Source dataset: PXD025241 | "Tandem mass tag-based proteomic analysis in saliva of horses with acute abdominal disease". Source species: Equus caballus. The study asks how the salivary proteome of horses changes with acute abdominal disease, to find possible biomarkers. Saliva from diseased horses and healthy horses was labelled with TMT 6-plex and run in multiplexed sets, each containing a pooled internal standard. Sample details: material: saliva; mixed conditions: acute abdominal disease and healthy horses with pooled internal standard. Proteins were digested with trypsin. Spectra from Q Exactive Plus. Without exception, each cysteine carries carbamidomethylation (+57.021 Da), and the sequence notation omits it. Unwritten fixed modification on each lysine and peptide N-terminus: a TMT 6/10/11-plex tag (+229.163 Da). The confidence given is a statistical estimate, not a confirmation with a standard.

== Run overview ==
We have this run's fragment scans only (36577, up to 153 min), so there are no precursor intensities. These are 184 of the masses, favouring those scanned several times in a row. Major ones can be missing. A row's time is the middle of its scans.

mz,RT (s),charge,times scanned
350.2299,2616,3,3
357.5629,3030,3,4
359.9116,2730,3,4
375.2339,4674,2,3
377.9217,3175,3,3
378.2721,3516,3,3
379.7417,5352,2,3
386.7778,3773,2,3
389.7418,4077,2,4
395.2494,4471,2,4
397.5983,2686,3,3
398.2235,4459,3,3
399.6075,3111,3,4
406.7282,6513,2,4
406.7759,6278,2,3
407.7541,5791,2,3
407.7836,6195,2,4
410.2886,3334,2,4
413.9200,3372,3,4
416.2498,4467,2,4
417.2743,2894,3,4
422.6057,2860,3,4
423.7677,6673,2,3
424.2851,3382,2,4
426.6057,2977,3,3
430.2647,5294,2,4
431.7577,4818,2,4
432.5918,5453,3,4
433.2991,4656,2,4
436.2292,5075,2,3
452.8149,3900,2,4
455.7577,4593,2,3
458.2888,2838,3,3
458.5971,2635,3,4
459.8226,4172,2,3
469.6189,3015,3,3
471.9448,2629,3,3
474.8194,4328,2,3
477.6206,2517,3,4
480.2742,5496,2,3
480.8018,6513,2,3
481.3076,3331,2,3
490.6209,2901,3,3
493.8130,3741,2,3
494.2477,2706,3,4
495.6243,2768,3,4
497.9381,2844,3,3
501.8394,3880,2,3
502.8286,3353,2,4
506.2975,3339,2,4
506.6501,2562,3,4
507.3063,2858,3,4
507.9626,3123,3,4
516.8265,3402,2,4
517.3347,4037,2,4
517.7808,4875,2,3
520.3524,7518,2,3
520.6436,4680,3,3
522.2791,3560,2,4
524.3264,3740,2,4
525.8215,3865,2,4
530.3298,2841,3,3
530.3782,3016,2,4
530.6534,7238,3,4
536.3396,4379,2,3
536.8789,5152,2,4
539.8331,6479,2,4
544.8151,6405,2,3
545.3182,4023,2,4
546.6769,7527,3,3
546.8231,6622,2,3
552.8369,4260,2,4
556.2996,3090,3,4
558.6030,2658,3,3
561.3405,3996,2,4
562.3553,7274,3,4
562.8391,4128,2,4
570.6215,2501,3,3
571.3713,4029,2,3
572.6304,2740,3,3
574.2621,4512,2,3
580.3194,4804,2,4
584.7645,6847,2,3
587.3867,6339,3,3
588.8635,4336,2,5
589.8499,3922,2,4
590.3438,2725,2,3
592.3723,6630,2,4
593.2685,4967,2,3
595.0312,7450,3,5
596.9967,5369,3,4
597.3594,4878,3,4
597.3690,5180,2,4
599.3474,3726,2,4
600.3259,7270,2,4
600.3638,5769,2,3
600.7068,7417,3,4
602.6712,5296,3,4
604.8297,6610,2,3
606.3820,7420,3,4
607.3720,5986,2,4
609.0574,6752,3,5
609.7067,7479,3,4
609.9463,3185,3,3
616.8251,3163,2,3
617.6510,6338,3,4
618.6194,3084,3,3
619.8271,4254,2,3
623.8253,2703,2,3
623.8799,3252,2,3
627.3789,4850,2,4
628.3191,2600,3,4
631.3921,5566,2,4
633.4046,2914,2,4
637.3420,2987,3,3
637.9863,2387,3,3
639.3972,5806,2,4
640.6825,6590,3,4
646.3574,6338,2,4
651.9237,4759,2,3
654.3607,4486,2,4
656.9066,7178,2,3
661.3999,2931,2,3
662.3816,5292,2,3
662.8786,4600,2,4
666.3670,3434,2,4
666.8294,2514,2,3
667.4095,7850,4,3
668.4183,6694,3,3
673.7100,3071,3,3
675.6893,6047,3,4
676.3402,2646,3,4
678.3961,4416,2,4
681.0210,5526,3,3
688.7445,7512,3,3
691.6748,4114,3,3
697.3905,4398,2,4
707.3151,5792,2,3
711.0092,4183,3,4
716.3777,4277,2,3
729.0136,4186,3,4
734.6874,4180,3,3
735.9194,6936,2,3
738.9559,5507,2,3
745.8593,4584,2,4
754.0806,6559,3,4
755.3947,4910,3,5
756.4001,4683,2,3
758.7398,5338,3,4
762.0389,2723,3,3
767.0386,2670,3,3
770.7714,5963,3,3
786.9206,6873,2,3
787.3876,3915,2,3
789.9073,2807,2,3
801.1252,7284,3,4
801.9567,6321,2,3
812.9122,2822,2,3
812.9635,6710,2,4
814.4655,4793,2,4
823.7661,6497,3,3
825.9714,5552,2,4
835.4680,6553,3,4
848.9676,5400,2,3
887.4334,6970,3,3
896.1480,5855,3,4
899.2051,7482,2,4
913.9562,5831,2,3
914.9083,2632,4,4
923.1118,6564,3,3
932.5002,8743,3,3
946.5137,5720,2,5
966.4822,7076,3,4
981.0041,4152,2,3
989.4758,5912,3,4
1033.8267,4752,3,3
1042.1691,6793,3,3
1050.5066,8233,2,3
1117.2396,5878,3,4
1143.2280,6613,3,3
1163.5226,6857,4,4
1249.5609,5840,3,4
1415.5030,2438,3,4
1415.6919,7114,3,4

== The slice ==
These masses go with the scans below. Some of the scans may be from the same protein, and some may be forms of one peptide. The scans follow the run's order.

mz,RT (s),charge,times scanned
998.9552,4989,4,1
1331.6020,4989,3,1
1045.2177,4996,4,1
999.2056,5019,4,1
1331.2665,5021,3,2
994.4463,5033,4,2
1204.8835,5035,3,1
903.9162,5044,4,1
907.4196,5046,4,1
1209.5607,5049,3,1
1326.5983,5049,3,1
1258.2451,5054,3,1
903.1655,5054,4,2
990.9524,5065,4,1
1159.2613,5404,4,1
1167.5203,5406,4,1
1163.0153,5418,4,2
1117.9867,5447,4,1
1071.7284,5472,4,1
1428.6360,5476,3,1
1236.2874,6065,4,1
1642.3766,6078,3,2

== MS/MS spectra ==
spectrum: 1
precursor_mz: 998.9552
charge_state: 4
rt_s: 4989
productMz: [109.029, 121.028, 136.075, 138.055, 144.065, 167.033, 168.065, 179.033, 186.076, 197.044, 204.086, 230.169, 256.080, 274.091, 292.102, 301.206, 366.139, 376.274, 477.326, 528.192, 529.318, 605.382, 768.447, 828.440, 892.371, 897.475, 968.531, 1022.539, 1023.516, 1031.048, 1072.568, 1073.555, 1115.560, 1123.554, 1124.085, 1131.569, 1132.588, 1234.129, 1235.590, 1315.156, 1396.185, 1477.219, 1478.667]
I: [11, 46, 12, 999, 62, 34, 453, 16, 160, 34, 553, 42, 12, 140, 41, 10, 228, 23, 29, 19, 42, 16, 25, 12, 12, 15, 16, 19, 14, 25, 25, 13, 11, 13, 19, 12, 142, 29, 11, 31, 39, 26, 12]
Annotation:
- 136.075: Y immonium
- 138.055: oxonium HexNAc fragment
- 144.065: oxonium HexNAc fragment
- 168.065: oxonium HexNAc-2H2O
- 186.076: oxonium HexNAc-H2O
- 204.086: oxonium HexNAc
- 230.169: intact tag
- 301.206: b1
- 366.139: oxonium HexHexNAc
- 376.274: y1
- 477.326: y2
- 528.192: oxonium Hex2HexNAc
- 529.318: b3
- 605.382: y3
- 768.447: y4
- 897.475: y5
- 968.531: y6
- 1031.048: Y0(2+)
- 1131.569: y7
- 1132.588: Y1(2+)
- 1234.129: Y2(2+)
- 1315.156: Y3(2+)
- 1396.185: Y4(2+)
- 1477.219: Y5(2+)
Candidate: ALDNSSLYAEYQTK with an N-glycan of about 1931 Da, composition not settled, taking the precursor as the M+1 isotope peak
Est. probability: 90%
Close rivals: none found
Source protein: Major allergen Equ c 1 (Q95182)

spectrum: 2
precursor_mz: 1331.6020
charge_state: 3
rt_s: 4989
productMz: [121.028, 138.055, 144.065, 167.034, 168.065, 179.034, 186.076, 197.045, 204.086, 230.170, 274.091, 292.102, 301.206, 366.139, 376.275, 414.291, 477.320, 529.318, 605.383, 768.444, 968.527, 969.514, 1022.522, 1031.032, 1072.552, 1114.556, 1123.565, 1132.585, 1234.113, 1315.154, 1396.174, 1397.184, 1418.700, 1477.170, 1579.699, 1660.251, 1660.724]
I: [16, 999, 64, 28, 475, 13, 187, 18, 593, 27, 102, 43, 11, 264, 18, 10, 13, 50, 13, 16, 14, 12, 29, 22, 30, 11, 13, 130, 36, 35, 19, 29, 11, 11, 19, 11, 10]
Annotation:
- 138.055: oxonium HexNAc fragment
- 144.065: oxonium HexNAc fragment
- 168.065: oxonium HexNAc-2H2O
- 186.076: oxonium HexNAc-H2O
- 204.086: oxonium HexNAc
- 230.170: intact tag
- 301.206: b1
- 366.139: oxonium HexHexNAc
- 376.275: y1
- 414.291: b2
- 477.320: y2
- 529.318: b3
- 605.383: y3
- 768.444: y4
- 968.527: y6
- 1114.556: y7-NH3
- 1132.585: Y1(2+)
- 1234.113: Y2(2+)
- 1315.154: Y3(2+)
- 1396.174: Y4(2+)
Candidate: ALDNSSLYAEYQTK carrying about 1931 Da of N-glycan of unsettled composition, taking the precursor as the M+1 isotope peak
Est. probability: 90%
Close rivals: none found
Source protein: Major allergen Equ c 1 (Q95182)

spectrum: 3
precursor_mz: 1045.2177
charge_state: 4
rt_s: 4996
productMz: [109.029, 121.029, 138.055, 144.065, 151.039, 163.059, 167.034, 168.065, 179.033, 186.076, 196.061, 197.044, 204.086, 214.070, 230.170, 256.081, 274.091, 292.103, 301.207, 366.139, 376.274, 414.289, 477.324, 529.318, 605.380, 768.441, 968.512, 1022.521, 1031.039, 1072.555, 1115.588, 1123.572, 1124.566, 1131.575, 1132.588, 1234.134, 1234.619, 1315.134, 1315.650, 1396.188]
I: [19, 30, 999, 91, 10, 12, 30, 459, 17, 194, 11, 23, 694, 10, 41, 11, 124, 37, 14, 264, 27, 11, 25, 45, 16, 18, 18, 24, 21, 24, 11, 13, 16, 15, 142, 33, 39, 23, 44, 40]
Annotation:
- 138.055: oxonium HexNAc fragment
- 144.065: oxonium HexNAc fragment
- 168.065: oxonium HexNAc-2H2O
- 186.076: oxonium HexNAc-H2O
- 204.086: oxonium HexNAc
- 230.170: intact tag
- 274.091: oxonium NeuAc-H2O
- 292.103: oxonium NeuAc
- 301.207: b1
- 366.139: oxonium HexHexNAc
- 376.274: y1
- 414.289: b2
- 477.324: y2
- 529.318: b3
- 605.380: y3
- 768.441: y4
- 968.512: y6
- 1031.039: Y0(2+)
- 1131.575: y7
- 1132.588: Y1(2+)
- 1234.134: Y2(2+)
- 1315.134: Y3(2+)
- 1396.188: Y4(2+)
Candidate: ALDN[+2116.7564]SSLYAEYQTK
Est. probability: 90%
Close rivals: none found
Source protein: Major allergen Equ c 1 (Q95182)

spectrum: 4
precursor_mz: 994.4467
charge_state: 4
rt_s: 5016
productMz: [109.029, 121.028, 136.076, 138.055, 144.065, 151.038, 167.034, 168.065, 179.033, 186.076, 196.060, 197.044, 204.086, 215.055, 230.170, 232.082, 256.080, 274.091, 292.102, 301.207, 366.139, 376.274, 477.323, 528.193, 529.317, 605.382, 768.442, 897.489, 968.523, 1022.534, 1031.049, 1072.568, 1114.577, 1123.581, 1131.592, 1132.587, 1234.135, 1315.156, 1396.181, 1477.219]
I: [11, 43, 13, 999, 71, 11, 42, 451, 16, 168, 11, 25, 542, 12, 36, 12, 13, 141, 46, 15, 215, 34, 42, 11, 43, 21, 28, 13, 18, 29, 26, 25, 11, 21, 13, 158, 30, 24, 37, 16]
Annotation:
- 136.076: Y immonium
- 138.055: oxonium HexNAc fragment
- 144.065: oxonium HexNAc fragment
- 168.065: oxonium HexNAc-2H2O
- 186.076: oxonium HexNAc-H2O
- 204.086: oxonium HexNAc
- 230.170: intact tag
- 274.091: oxonium NeuAc-H2O
- 292.102: oxonium NeuAc
- 301.207: b1
- 366.139: oxonium HexHexNAc
- 376.274: y1
- 477.323: y2
- 528.193: oxonium Hex2HexNAc
- 529.317: b3
- 605.382: y3
- 768.442: y4
- 897.489: y5
- 968.523: y6
- 1031.049: Y0(2+)
- 1131.592: y7
- 1132.587: Y1(2+)
- 1234.135: Y2(2+)
- 1315.156: Y3(2+)
- 1396.181: Y4(2+)
Candidate: ALDN[+1913.6770]SSLYAEYQTK
Est. probability: 90%
Close rivals: none found
Source protein: Major allergen Equ c 1 (Q95182)

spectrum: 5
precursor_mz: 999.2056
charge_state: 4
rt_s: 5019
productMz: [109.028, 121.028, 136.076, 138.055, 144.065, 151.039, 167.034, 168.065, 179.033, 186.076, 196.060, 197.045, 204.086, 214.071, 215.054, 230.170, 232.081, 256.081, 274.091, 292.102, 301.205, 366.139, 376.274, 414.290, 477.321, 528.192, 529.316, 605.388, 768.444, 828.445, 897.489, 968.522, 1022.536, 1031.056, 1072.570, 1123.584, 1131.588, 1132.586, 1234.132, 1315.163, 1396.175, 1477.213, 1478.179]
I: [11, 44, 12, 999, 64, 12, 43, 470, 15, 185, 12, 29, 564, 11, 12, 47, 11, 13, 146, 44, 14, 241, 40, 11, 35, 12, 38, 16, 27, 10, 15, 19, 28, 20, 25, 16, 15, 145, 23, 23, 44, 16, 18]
Annotation:
- 136.076: Y immonium
- 138.055: oxonium HexNAc fragment
- 144.065: oxonium HexNAc fragment
- 168.065: oxonium HexNAc-2H2O
- 186.076: oxonium HexNAc-H2O
- 204.086: oxonium HexNAc
- 230.170: intact tag
- 301.205: b1
- 366.139: oxonium HexHexNAc
- 376.274: y1
- 414.290: b2
- 477.321: y2
- 528.192: oxonium Hex2HexNAc
- 529.316: b3
- 768.444: y4
- 897.489: y5
- 968.522: y6
- 1131.588: y7
- 1132.586: Y1(2+)
- 1234.132: Y2(2+)
- 1315.163: Y3(2+)
- 1396.175: Y4(2+)
- 1477.213: Y5(2+)
Candidate: ALDNSSLYAEYQTK, glycosylated (about 1931 Da of glycan, composition uncertain), taking the precursor as the M+2 isotope peak
Est. probability: 90%
Close rivals: none found
Source protein: Major allergen Equ c 1 (Q95182)

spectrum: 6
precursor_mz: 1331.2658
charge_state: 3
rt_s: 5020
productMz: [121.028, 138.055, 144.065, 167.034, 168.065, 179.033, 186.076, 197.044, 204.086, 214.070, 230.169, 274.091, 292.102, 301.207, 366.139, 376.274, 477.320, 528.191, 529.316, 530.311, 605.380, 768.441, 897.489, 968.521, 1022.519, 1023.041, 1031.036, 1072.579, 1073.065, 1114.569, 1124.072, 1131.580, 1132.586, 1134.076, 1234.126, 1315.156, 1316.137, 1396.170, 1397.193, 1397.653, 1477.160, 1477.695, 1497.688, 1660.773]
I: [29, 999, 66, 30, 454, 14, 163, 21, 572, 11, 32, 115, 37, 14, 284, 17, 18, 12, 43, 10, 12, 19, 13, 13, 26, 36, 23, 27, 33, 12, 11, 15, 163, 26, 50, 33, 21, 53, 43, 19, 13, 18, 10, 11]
Annotation:
- 138.055: oxonium HexNAc fragment
- 144.065: oxonium HexNAc fragment
- 168.065: oxonium HexNAc-2H2O
- 186.076: oxonium HexNAc-H2O
- 204.086: oxonium HexNAc
- 230.169: intact tag
- 301.207: b1
- 366.139: oxonium HexHexNAc
- 376.274: y1
- 477.320: y2
- 528.191: oxonium Hex2HexNAc
- 529.316: b3
- 605.380: y3
- 768.441: y4
- 897.489: y5
- 968.521: y6
- 1031.036: Y0(2+)
- 1131.580: y7
- 1132.586: Y1(2+)
- 1234.126: Y2(2+)
- 1315.156: Y3(2+)
- 1396.170: Y4(2+)
Candidate: ALDNSSLYAEYQTK, glycosylated (about 1931 Da of glycan, composition uncertain)
Est. probability: 90%
Close rivals: none found
Source protein: Major allergen Equ c 1 (Q95182)

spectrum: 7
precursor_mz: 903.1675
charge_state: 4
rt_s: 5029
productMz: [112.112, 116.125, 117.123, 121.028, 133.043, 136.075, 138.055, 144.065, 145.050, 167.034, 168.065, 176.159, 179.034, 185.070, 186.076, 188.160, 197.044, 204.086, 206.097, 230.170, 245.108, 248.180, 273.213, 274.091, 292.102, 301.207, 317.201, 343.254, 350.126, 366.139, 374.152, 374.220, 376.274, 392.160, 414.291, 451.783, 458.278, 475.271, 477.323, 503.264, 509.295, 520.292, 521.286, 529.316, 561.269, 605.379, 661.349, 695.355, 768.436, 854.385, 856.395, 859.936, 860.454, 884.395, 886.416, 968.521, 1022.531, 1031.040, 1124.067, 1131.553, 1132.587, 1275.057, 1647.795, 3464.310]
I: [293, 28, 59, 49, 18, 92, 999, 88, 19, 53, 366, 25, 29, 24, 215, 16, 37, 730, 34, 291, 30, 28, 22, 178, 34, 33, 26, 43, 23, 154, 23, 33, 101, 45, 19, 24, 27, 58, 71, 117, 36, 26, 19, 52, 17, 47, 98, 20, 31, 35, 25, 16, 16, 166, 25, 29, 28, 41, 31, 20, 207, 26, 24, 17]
Annotation:
- 136.075: Y immonium
- 138.055: oxonium HexNAc fragment
- 144.065: oxonium HexNAc fragment
- 168.065: oxonium HexNAc-2H2O
- 186.076: oxonium HexNAc-H2O
- 204.086: oxonium HexNAc
- 230.170: intact tag
- 273.213: a1
- 274.091: oxonium NeuAc-H2O
- 292.102: oxonium NeuAc
- 301.207: b1
- 366.139: oxonium HexHexNAc
- 376.274: y1
- 414.291: b2
- 477.323: y2
- 529.316: b3
- 605.379: y3
- 768.436: y4
- 968.521: y6
- 1031.040: Y0(2+)
- 1132.587: Y1(2+)
- 1647.795: y12
Candidate: ALDN[+1548.5448]SSLYAEYQTK
Est. probability: 90%
Close rivals: none found
Source protein: Major allergen Equ c 1 (Q95182)

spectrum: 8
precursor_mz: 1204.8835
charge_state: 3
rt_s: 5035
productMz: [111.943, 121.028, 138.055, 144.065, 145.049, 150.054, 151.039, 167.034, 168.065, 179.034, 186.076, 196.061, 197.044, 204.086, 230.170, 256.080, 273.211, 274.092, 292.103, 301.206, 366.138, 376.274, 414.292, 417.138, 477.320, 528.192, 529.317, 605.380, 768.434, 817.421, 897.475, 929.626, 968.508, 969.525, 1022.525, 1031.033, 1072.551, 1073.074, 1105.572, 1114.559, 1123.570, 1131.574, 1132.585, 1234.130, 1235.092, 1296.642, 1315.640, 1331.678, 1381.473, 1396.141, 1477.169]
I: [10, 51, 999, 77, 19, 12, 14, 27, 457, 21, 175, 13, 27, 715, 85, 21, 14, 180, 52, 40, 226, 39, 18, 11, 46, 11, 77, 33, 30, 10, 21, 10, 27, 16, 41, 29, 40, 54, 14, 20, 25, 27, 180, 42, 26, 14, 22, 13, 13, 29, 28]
Annotation:
- 138.055: oxonium HexNAc fragment
- 144.065: oxonium HexNAc fragment
- 168.065: oxonium HexNAc-2H2O
- 186.076: oxonium HexNAc-H2O
- 204.086: oxonium HexNAc
- 230.170: intact tag
- 273.211: a1
- 301.206: b1
- 366.138: oxonium HexHexNAc
- 376.274: y1
- 414.292: b2
- 477.320: y2
- 528.192: oxonium Hex2HexNAc
- 529.317: b3
- 605.380: y3
- 768.434: y4
- 817.421: b6
- 897.475: y5
- 968.508: y6
- 1031.033: Y0(2+)
- 1114.559: y7-NH3
- 1131.574: y7
- 1132.585: Y1(2+)
- 1234.130: Y2(2+)
- 1331.678: y9
Candidate: ALDNSSLYAEYQTK carrying about 1550 Da of N-glycan of unsettled composition, taking the precursor as the M+2 isotope peak
Est. probability: 90%
Close rivals: none found
Source protein: Major allergen Equ c 1 (Q95182)

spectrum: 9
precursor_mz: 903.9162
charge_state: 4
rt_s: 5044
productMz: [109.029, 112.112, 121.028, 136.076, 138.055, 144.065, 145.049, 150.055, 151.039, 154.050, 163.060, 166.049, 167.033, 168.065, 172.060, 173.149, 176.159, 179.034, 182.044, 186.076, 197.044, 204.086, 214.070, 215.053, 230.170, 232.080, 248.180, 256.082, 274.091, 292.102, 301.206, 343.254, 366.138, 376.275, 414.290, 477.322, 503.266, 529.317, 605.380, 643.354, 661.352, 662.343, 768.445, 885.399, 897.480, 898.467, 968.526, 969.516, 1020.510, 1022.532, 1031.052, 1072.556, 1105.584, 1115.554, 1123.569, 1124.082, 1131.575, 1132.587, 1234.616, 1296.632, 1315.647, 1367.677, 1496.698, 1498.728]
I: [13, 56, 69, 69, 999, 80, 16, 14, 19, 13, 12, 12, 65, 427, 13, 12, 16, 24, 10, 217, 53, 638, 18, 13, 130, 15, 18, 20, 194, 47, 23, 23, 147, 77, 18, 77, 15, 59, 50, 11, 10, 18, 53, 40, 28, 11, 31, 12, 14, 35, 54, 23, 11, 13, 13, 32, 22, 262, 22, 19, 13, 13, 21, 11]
Annotation:
- 136.076: Y immonium
- 138.055: oxonium HexNAc fragment
- 144.065: oxonium HexNAc fragment
- 168.065: oxonium HexNAc-2H2O
- 186.076: oxonium HexNAc-H2O
- 204.086: oxonium HexNAc
- 230.170: intact tag
- 301.206: b1
- 366.138: oxonium HexHexNAc
- 376.275: y1
- 414.290: b2
- 477.322: y2
- 529.317: b3
- 605.380: y3
- 643.354: b4
- 768.445: y4
- 897.480: y5
- 968.526: y6
- 1031.052: Y0(2+)
- 1131.575: y7
- 1132.587: Y1(2+)
Candidate: ALDNSSLYAEYQTK carrying about 1550 Da of N-glycan of unsettled composition, taking the precursor as the M+2 isotope peak
Est. probability: 90%
Close rivals: none found
Source protein: Major allergen Equ c 1 (Q95182)

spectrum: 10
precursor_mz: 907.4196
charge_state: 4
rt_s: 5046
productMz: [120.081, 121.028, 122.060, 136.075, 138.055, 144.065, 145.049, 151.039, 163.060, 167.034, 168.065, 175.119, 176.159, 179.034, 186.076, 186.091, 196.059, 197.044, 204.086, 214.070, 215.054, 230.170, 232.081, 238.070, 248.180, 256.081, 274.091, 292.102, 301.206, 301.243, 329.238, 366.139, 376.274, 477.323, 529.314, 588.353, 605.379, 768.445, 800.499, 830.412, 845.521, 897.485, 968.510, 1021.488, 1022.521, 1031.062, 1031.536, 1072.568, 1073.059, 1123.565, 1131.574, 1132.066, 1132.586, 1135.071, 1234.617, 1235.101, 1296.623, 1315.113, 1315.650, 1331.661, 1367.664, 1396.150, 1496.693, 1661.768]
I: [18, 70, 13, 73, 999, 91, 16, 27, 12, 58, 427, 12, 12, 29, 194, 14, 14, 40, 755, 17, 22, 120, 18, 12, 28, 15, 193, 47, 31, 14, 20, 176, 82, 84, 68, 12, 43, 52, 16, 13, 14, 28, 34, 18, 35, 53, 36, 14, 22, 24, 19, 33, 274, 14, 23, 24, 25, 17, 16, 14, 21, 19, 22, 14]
Annotation: nothing assigned
Candidate: no peptide assigned

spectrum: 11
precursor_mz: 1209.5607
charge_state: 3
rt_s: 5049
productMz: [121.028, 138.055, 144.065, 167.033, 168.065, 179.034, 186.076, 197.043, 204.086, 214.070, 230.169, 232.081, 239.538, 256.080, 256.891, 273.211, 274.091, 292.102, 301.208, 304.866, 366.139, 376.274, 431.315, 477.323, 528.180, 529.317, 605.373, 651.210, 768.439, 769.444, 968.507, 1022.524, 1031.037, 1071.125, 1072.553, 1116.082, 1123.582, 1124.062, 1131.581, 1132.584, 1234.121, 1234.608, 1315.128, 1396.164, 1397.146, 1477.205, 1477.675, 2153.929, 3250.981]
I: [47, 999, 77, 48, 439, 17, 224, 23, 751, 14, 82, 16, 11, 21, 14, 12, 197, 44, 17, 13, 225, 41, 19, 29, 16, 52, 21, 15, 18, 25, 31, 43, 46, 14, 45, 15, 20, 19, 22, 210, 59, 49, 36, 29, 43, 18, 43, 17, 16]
Annotation:
- 138.055: oxonium HexNAc fragment
- 144.065: oxonium HexNAc fragment
- 168.065: oxonium HexNAc-2H2O
- 186.076: oxonium HexNAc-H2O
- 204.086: oxonium HexNAc
- 230.169: intact tag
- 273.211: a1
- 301.208: b1
- 366.139: oxonium HexHexNAc
- 376.274: y1
- 477.323: y2
- 529.317: b3
- 605.373: y3
- 768.439: y4
- 968.507: y6
- 1031.037: Y0(2+)
- 1131.581: y7
- 1132.584: Y1(2+)
- 1234.121: Y2(2+)
- 1396.164: Y4(2+)
- 1477.205: Y5(2+)
Candidate: ALDNSSLYAEYQTK plus an N-glycan near 1566 Da; its composition is open
Est. probability: 90%
Close rivals: none found
Source protein: Major allergen Equ c 1 (Q95182)

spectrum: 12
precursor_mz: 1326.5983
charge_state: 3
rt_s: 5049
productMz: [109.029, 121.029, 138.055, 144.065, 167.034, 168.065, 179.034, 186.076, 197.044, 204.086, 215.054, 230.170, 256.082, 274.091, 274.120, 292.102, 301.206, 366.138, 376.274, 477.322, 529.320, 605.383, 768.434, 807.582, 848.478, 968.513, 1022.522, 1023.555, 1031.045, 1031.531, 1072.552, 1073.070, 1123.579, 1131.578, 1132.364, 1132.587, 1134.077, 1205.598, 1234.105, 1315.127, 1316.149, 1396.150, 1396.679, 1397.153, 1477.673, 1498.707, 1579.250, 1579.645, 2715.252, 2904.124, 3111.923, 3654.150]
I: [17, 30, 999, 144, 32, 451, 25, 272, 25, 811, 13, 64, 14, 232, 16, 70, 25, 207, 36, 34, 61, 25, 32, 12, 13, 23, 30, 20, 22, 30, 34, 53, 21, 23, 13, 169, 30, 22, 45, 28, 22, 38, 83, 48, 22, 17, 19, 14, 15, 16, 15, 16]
Annotation:
- 138.055: oxonium HexNAc fragment
- 144.065: oxonium HexNAc fragment
- 168.065: oxonium HexNAc-2H2O
- 186.076: oxonium HexNAc-H2O
- 204.086: oxonium HexNAc
- 230.170: intact tag
- 301.206: b1
- 366.138: oxonium HexHexNAc
- 376.274: y1
- 477.322: y2
- 529.320: b3
- 605.383: y3
- 768.434: y4
- 968.513: y6
- 1031.045: Y0(2+)
- 1131.578: y7
- 1132.587: Y1(2+)
- 1205.598: Y1+Fuc(2+)
- 1234.105: Y2(2+)
Candidate: ALDNSSLYAEYQTK plus an N-glycan near 1915 Da; its composition is open, taking the precursor as the M+2 isotope peak
Est. probability: 90%
Close rivals: none found
Source protein: Major allergen Equ c 1 (Q95182)

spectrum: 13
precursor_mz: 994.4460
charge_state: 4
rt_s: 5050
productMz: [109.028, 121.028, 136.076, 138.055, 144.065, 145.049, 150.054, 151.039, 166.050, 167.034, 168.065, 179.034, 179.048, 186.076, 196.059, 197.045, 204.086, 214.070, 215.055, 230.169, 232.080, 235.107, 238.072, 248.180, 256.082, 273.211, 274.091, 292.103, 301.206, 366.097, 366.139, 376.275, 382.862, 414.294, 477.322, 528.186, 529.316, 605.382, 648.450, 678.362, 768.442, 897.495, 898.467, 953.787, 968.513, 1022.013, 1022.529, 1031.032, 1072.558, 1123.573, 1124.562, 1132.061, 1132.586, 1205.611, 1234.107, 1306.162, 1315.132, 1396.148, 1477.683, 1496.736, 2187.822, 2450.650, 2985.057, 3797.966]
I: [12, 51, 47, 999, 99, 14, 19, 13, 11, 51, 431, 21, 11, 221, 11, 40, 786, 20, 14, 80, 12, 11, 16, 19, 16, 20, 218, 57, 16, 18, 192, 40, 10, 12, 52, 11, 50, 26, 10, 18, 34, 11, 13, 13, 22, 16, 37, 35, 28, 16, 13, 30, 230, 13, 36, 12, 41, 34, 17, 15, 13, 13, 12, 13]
Annotation: nothing assigned
Candidate: unassigned

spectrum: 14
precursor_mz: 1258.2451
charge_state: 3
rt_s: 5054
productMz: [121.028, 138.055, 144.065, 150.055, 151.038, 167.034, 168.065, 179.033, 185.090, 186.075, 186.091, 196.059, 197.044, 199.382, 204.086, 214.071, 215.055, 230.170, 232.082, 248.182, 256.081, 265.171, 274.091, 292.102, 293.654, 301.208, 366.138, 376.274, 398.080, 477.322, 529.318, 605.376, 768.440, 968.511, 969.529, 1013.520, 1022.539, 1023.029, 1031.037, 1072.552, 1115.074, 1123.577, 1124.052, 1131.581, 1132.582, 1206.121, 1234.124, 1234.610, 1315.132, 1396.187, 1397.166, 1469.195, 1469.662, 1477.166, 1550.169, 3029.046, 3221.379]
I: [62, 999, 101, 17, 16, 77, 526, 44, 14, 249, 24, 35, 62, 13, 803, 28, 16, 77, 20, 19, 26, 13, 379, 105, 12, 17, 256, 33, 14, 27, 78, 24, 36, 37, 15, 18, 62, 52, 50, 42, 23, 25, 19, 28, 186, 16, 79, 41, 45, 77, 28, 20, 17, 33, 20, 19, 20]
Annotation:
- 138.055: oxonium HexNAc fragment
- 144.065: oxonium HexNAc fragment
- 168.065: oxonium HexNAc-2H2O
- 186.075: oxonium HexNAc-H2O
- 204.086: oxonium HexNAc
- 230.170: intact tag
- 301.208: b1
- 366.138: oxonium HexHexNAc
- 376.274: y1
- 477.322: y2
- 529.318: b3
- 605.376: y3
- 768.440: y4
- 968.511: y6
- 1031.037: Y0(2+)
- 1131.581: y7
- 1132.582: Y1(2+)
- 1234.124: Y2(2+)
- 1315.132: Y3(2+)
- 1396.187: Y4(2+)
Candidate: ALDNSSLYAEYQTK carrying about 1712 Da of N-glycan of unsettled composition
Est. probability: 90%
Close rivals: none found
Source protein: Major allergen Equ c 1 (Q95182)

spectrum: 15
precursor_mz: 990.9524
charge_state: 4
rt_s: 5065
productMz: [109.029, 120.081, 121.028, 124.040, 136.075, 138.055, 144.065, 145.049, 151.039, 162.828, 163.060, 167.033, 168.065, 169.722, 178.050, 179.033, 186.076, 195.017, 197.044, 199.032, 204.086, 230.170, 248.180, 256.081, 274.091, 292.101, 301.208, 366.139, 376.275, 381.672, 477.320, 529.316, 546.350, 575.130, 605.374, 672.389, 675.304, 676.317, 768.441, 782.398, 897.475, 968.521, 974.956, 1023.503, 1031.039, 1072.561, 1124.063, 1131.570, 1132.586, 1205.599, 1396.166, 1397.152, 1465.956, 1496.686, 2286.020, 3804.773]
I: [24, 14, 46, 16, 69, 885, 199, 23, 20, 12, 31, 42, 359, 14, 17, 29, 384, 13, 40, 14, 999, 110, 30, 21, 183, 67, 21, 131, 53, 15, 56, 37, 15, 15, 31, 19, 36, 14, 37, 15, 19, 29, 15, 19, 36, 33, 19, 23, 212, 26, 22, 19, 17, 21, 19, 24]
Annotation:
- 136.075: Y immonium
- 138.055: oxonium HexNAc fragment
- 144.065: oxonium HexNAc fragment
- 168.065: oxonium HexNAc-2H2O
- 186.076: oxonium HexNAc-H2O
- 204.086: oxonium HexNAc
- 230.170: intact tag
- 301.208: b1
- 366.139: oxonium HexHexNAc
- 376.275: y1
- 477.320: y2
- 529.316: b3
- 605.374: y3
- 768.441: y4
- 897.475: y5
- 968.521: y6
- 1031.039: Y0(2+)
- 1131.570: y7
- 1132.586: Y1(2+)
- 1205.599: Y1+Fuc(2+)
- 1396.166: Y4(2+)
Candidate: ALDNSSLYAEYQTK with an N-glycan of about 1899 Da, composition not settled, taking the precursor as the M+1 isotope peak
Est. probability: 90%
Close rivals: none found
Source protein: Major allergen Equ c 1 (Q95182)

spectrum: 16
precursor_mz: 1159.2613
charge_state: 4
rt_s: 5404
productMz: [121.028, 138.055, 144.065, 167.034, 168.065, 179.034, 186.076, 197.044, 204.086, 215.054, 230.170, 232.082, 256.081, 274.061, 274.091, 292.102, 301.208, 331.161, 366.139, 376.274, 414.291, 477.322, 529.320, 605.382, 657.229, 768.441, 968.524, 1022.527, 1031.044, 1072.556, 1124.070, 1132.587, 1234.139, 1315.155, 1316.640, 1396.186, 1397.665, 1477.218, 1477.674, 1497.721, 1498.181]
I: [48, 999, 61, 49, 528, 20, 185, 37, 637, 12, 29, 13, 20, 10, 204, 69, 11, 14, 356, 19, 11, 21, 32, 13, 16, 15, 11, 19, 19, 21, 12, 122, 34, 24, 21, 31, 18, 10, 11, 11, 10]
Annotation:
- 138.055: oxonium HexNAc fragment
- 144.065: oxonium HexNAc fragment
- 168.065: oxonium HexNAc-2H2O
- 186.076: oxonium HexNAc-H2O
- 204.086: oxonium HexNAc
- 230.170: intact tag
- 274.091: oxonium NeuAc-H2O
- 292.102: oxonium NeuAc
- 301.208: b1
- 366.139: oxonium HexHexNAc
- 376.274: y1
- 414.291: b2
- 477.322: y2
- 529.320: b3
- 605.382: y3
- 657.229: oxonium HexHexNAcNeuAc
- 768.441: y4
- 968.524: y6
- 1031.044: Y0(2+)
- 1132.587: Y1(2+)
- 1234.139: Y2(2+)
- 1315.155: Y3(2+)
- 1396.186: Y4(2+)
- 1477.218: Y5(2+)
Candidate: ALDNSSLYAEYQTK with an N-glycan of about 2571 Da, composition not settled, taking the precursor as the M+2 isotope peak
Est. probability: 90%
Close rivals: none found
Source protein: Major allergen Equ c 1 (Q95182)

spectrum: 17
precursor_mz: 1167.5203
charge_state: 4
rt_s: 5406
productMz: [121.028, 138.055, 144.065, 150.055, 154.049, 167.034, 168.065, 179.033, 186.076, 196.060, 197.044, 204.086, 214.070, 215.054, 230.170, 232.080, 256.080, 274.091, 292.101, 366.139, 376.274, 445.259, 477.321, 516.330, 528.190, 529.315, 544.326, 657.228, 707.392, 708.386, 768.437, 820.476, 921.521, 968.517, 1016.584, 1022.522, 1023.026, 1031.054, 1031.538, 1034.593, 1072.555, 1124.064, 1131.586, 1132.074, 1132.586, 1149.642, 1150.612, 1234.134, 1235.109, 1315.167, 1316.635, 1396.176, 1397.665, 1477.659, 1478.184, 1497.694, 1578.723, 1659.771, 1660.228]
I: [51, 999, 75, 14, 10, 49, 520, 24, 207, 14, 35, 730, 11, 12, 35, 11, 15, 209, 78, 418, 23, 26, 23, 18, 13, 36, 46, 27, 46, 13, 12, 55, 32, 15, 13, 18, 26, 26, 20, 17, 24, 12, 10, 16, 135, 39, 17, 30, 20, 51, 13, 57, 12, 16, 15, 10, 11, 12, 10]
Annotation:
- 138.055: oxonium HexNAc fragment
- 144.065: oxonium HexNAc fragment
- 168.065: oxonium HexNAc-2H2O
- 186.076: oxonium HexNAc-H2O
- 204.086: oxonium HexNAc
- 230.170: intact tag
- 366.139: oxonium HexHexNAc
- 376.274: y1
- 477.321: y2
- 528.190: oxonium Hex2HexNAc
- 529.315: b3
- 768.437: y4
- 968.517: y6
- 1031.054: Y0(2+)
- 1131.586: y7
- 1132.586: Y1(2+)
- 1234.134: Y2(2+)
- 1396.176: Y4(2+)
Candidate: ALDNSSLYAEYQTK with an N-glycan of about 2604 Da, composition not settled, taking the precursor as the M+2 isotope peak
Est. probability: 90%
Close rivals: none found
Source protein: Major allergen Equ c 1 (Q95182)

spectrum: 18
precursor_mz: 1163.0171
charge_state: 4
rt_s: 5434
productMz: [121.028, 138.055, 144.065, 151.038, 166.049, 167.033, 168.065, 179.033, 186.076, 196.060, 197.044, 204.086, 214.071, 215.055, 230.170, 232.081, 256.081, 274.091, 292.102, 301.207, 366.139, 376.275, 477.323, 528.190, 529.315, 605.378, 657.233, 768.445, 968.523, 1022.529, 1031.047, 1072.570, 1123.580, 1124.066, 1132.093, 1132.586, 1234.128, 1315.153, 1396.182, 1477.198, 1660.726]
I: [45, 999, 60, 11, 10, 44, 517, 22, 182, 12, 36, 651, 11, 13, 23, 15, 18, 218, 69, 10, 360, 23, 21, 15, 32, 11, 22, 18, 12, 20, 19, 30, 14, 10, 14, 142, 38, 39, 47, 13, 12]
Annotation:
- 138.055: oxonium HexNAc fragment
- 144.065: oxonium HexNAc fragment
- 168.065: oxonium HexNAc-2H2O
- 186.076: oxonium HexNAc-H2O
- 204.086: oxonium HexNAc
- 230.170: intact tag
- 301.207: b1
- 366.139: oxonium HexHexNAc
- 376.275: y1
- 477.323: y2
- 528.190: oxonium Hex2HexNAc
- 529.315: b3
- 605.378: y3
- 768.445: y4
- 968.523: y6
- 1031.047: Y0(2+)
- 1132.586: Y1(2+)
- 1234.128: Y2(2+)
- 1315.153: Y3(2+)
- 1396.182: Y4(2+)
- 1477.198: Y5(2+)
Candidate: ALDNSSLYAEYQTK plus an N-glycan near 2588 Da; its composition is open
Est. probability: 90%
Close rivals: none found
Source protein: Major allergen Equ c 1 (Q95182)

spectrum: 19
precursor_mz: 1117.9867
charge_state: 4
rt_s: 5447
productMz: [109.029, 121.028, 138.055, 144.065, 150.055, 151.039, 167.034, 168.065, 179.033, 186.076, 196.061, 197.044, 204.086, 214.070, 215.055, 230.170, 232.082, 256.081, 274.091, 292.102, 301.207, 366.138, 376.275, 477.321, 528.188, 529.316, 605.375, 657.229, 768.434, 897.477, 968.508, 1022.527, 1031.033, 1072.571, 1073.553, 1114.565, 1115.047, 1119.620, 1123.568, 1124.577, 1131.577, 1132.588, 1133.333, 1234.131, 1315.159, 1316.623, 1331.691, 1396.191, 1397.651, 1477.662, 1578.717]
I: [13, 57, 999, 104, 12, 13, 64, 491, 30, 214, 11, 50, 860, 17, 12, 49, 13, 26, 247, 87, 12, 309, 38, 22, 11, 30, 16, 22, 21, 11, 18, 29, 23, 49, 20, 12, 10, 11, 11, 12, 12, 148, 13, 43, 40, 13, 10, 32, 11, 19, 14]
Annotation:
- 138.055: oxonium HexNAc fragment
- 144.065: oxonium HexNAc fragment
- 168.065: oxonium HexNAc-2H2O
- 186.076: oxonium HexNAc-H2O
- 204.086: oxonium HexNAc
- 230.170: intact tag
- 274.091: oxonium NeuAc-H2O
- 292.102: oxonium NeuAc
- 301.207: b1
- 366.138: oxonium HexHexNAc
- 376.275: y1
- 477.321: y2
- 528.188: oxonium Hex2HexNAc
- 529.316: b3
- 605.375: y3
- 657.229: oxonium HexHexNAcNeuAc
- 768.434: y4
- 897.477: y5
- 968.508: y6
- 1031.033: Y0(2+)
- 1114.565: y7-NH3
- 1131.577: y7
- 1132.588: Y1(2+)
- 1234.131: Y2(2+)
- 1315.159: Y3(2+)
- 1331.691: y9
- 1396.191: Y4(2+)
Candidate: ALDN[+2407.8518]SSLYAEYQTK
Est. probability: 90%
Close rivals: none found
Source protein: Major allergen Equ c 1 (Q95182)

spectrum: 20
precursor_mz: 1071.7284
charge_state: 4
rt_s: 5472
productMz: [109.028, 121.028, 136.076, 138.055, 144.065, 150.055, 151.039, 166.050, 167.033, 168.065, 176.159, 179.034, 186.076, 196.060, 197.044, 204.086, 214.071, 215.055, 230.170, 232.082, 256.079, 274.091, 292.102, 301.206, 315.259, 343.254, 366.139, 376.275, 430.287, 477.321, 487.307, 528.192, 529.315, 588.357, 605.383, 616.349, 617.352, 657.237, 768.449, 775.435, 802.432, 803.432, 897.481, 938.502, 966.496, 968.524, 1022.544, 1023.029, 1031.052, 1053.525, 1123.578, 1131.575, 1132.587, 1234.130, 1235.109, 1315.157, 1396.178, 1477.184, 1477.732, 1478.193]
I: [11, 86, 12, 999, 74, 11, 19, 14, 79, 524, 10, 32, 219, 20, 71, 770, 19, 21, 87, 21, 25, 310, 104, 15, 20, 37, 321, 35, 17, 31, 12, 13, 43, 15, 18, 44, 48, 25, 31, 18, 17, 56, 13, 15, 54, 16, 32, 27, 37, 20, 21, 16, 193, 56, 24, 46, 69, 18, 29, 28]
Annotation:
- 136.076: Y immonium
- 138.055: oxonium HexNAc fragment
- 144.065: oxonium HexNAc fragment
- 168.065: oxonium HexNAc-2H2O
- 186.076: oxonium HexNAc-H2O
- 204.086: oxonium HexNAc
- 230.170: intact tag
- 301.206: b1
- 366.139: oxonium HexHexNAc
- 376.275: y1
- 477.321: y2
- 528.192: oxonium Hex2HexNAc
- 529.315: b3
- 588.357: y3-NH3
- 605.383: y3
- 768.449: y4
- 897.481: y5
- 968.524: y6
- 1031.052: Y0(2+)
- 1131.575: y7
- 1132.587: Y1(2+)
- 1234.130: Y2(2+)
- 1315.157: Y3(2+)
- 1396.178: Y4(2+)
- 1477.184: Y5(2+)
Candidate: ALDNSSLYAEYQTK, glycosylated (about 2223 Da of glycan, composition uncertain)
Est. probability: 90%
Close rivals: none found
Source protein: Major allergen Equ c 1 (Q95182)

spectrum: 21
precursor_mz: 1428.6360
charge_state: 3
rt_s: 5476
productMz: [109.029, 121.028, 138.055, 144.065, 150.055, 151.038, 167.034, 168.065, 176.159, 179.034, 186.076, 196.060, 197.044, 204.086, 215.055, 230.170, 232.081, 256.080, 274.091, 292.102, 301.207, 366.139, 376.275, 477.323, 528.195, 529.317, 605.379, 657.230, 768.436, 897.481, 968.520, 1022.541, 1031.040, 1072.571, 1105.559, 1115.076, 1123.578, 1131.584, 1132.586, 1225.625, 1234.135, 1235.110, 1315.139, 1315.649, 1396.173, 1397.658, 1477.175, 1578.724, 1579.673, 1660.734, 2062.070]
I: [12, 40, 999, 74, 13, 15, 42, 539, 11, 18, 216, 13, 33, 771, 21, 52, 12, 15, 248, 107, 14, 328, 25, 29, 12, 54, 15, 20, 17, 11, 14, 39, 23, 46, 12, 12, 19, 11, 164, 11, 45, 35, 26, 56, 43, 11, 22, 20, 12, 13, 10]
Annotation:
- 138.055: oxonium HexNAc fragment
- 144.065: oxonium HexNAc fragment
- 168.065: oxonium HexNAc-2H2O
- 186.076: oxonium HexNAc-H2O
- 204.086: oxonium HexNAc
- 230.170: intact tag
- 301.207: b1
- 366.139: oxonium HexHexNAc
- 376.275: y1
- 477.323: y2
- 528.195: oxonium Hex2HexNAc
- 529.317: b3
- 605.379: y3
- 768.436: y4
- 897.481: y5
- 968.520: y6
- 1031.040: Y0(2+)
- 1131.584: y7
- 1132.586: Y1(2+)
- 1234.135: Y2(2+)
- 1315.139: Y3(2+)
- 1315.649: Y3(2+)+i
- 1396.173: Y4(2+)
Candidate: ALDNSSLYAEYQTK carrying about 2223 Da of N-glycan of unsettled composition
Est. probability: 90%
Close rivals: none found
Source protein: Major allergen Equ c 1 (Q95182)

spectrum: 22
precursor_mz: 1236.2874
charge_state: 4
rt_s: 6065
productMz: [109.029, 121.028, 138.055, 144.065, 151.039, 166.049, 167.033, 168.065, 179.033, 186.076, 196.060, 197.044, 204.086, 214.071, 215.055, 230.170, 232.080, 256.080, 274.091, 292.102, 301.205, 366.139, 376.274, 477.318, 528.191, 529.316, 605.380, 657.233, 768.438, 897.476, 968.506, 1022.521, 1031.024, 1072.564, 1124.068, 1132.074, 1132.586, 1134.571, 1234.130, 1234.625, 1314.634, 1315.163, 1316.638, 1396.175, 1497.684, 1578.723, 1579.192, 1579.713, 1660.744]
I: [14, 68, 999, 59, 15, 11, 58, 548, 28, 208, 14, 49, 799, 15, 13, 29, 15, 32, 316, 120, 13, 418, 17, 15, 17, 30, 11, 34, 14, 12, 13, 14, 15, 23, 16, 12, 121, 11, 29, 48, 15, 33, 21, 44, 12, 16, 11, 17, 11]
Annotation:
- 138.055: oxonium HexNAc fragment
- 144.065: oxonium HexNAc fragment
- 168.065: oxonium HexNAc-2H2O
- 186.076: oxonium HexNAc-H2O
- 204.086: oxonium HexNAc
- 230.170: intact tag
- 301.205: b1
- 366.139: oxonium HexHexNAc
- 376.274: y1
- 477.318: y2
- 528.191: oxonium Hex2HexNAc
- 529.316: b3
- 605.380: y3
- 768.438: y4
- 897.476: y5
- 968.506: y6
- 1132.586: Y1(2+)
- 1234.130: Y2(2+)
- 1234.625: Y2(2+)+i
- 1315.163: Y3(2+)
- 1396.175: Y4(2+)
Candidate: ALDNSSLYAEYQTK, glycosylated (about 2880 Da of glycan, composition uncertain), taking the precursor as the M+1 isotope peak
Est. probability: 90%
Close rivals: none found
Source protein: Major allergen Equ c 1 (Q95182)

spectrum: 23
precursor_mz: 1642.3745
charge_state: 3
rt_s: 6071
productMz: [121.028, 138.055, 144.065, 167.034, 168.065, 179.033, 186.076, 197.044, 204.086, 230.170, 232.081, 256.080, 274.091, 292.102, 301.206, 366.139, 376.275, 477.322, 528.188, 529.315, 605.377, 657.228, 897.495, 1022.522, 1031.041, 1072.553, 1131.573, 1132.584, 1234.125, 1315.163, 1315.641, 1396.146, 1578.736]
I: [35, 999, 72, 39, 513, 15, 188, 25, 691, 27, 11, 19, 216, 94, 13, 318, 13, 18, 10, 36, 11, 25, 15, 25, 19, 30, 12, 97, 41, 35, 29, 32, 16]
Annotation:
- 138.055: oxonium HexNAc fragment
- 144.065: oxonium HexNAc fragment
- 168.065: oxonium HexNAc-2H2O
- 186.076: oxonium HexNAc-H2O
- 204.086: oxonium HexNAc
- 230.170: intact tag
- 301.206: b1
- 366.139: oxonium HexHexNAc
- 376.275: y1
- 477.322: y2
- 528.188: oxonium Hex2HexNAc
- 529.315: b3
- 605.377: y3
- 897.495: y5
- 1031.041: Y0(2+)
- 1131.573: y7
- 1132.584: Y1(2+)
- 1234.125: Y2(2+)
- 1315.163: Y3(2+)
Candidate: ALDNSSLYAEYQTK carrying about 2864 Da of N-glycan of unsettled composition
Est. probability: 90%
Close rivals: none found
Source protein: Major allergen Equ c 1 (Q95182)

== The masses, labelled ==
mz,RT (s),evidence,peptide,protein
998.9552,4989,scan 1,"ALDNSSLYAEYQTK plus an N-glycan near 1931 Da; its composition is open, taking the precursor as the M+1 isotope peak",Major allergen Equ c 1 (Q95182)
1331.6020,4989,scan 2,"ALDNSSLYAEYQTK, glycosylated (about 1931 Da of glycan, composition uncertain), taking the precursor as the M+1 isotope peak",Major allergen Equ c 1 (Q95182)
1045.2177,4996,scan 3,ALDN[+2116.7564]SSLYAEYQTK,Major allergen Equ c 1 (Q95182)
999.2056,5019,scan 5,"ALDNSSLYAEYQTK plus an N-glycan near 1931 Da; its composition is open, taking the precursor as the M+2 isotope peak",Major allergen Equ c 1 (Q95182)
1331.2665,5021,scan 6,ALDNSSLYAEYQTK plus an N-glycan near 1931 Da; its composition is open,Major allergen Equ c 1 (Q95182)
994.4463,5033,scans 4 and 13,ALDN[+1913.6770]SSLYAEYQTK,Major allergen Equ c 1 (Q95182)
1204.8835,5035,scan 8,"ALDNSSLYAEYQTK carrying about 1550 Da of N-glycan of unsettled composition, taking the precursor as the M+2 isotope peak",Major allergen Equ c 1 (Q95182)
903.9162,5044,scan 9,"ALDNSSLYAEYQTK with an N-glycan of about 1550 Da, composition not settled, taking the precursor as the M+2 isotope peak",Major allergen Equ c 1 (Q95182)
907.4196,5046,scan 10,not assigned,-
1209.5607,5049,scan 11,ALDNSSLYAEYQTK carrying about 1566 Da of N-glycan of unsettled composition,Major allergen Equ c 1 (Q95182)
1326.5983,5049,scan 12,"ALDNSSLYAEYQTK with an N-glycan of about 1915 Da, composition not settled, taking the precursor as the M+2 isotope peak",Major allergen Equ c 1 (Q95182)
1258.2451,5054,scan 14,"ALDNSSLYAEYQTK, glycosylated (about 1712 Da of glycan, composition uncertain)",Major allergen Equ c 1 (Q95182)
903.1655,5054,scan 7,ALDN[+1548.5448]SSLYAEYQTK,Major allergen Equ c 1 (Q95182)
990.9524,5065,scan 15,"ALDNSSLYAEYQTK carrying about 1899 Da of N-glycan of unsettled composition, taking the precursor as the M+1 isotope peak",Major allergen Equ c 1 (Q95182)
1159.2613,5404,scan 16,"ALDNSSLYAEYQTK with an N-glycan of about 2571 Da, composition not settled, taking the precursor as the M+2 isotope peak",Major allergen Equ c 1 (Q95182)
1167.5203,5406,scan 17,"ALDNSSLYAEYQTK, glycosylated (about 2604 Da of glycan, composition uncertain), taking the precursor as the M+2 isotope peak",Major allergen Equ c 1 (Q95182)
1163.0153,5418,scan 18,ALDNSSLYAEYQTK carrying about 2588 Da of N-glycan of unsettled composition,Major allergen Equ c 1 (Q95182)
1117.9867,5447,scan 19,ALDN[+2407.8518]SSLYAEYQTK,Major allergen Equ c 1 (Q95182)
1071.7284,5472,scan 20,ALDNSSLYAEYQTK carrying about 2223 Da of N-glycan of unsettled composition,Major allergen Equ c 1 (Q95182)
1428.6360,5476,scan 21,ALDNSSLYAEYQTK carrying about 2223 Da of N-glycan of unsettled composition,Major allergen Equ c 1 (Q95182)
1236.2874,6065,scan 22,"ALDNSSLYAEYQTK carrying about 2880 Da of N-glycan of unsettled composition, taking the precursor as the M+1 isotope peak",Major allergen Equ c 1 (Q95182)
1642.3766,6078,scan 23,ALDNSSLYAEYQTK plus an N-glycan near 2864 Da; its composition is open,Major allergen Equ c 1 (Q95182)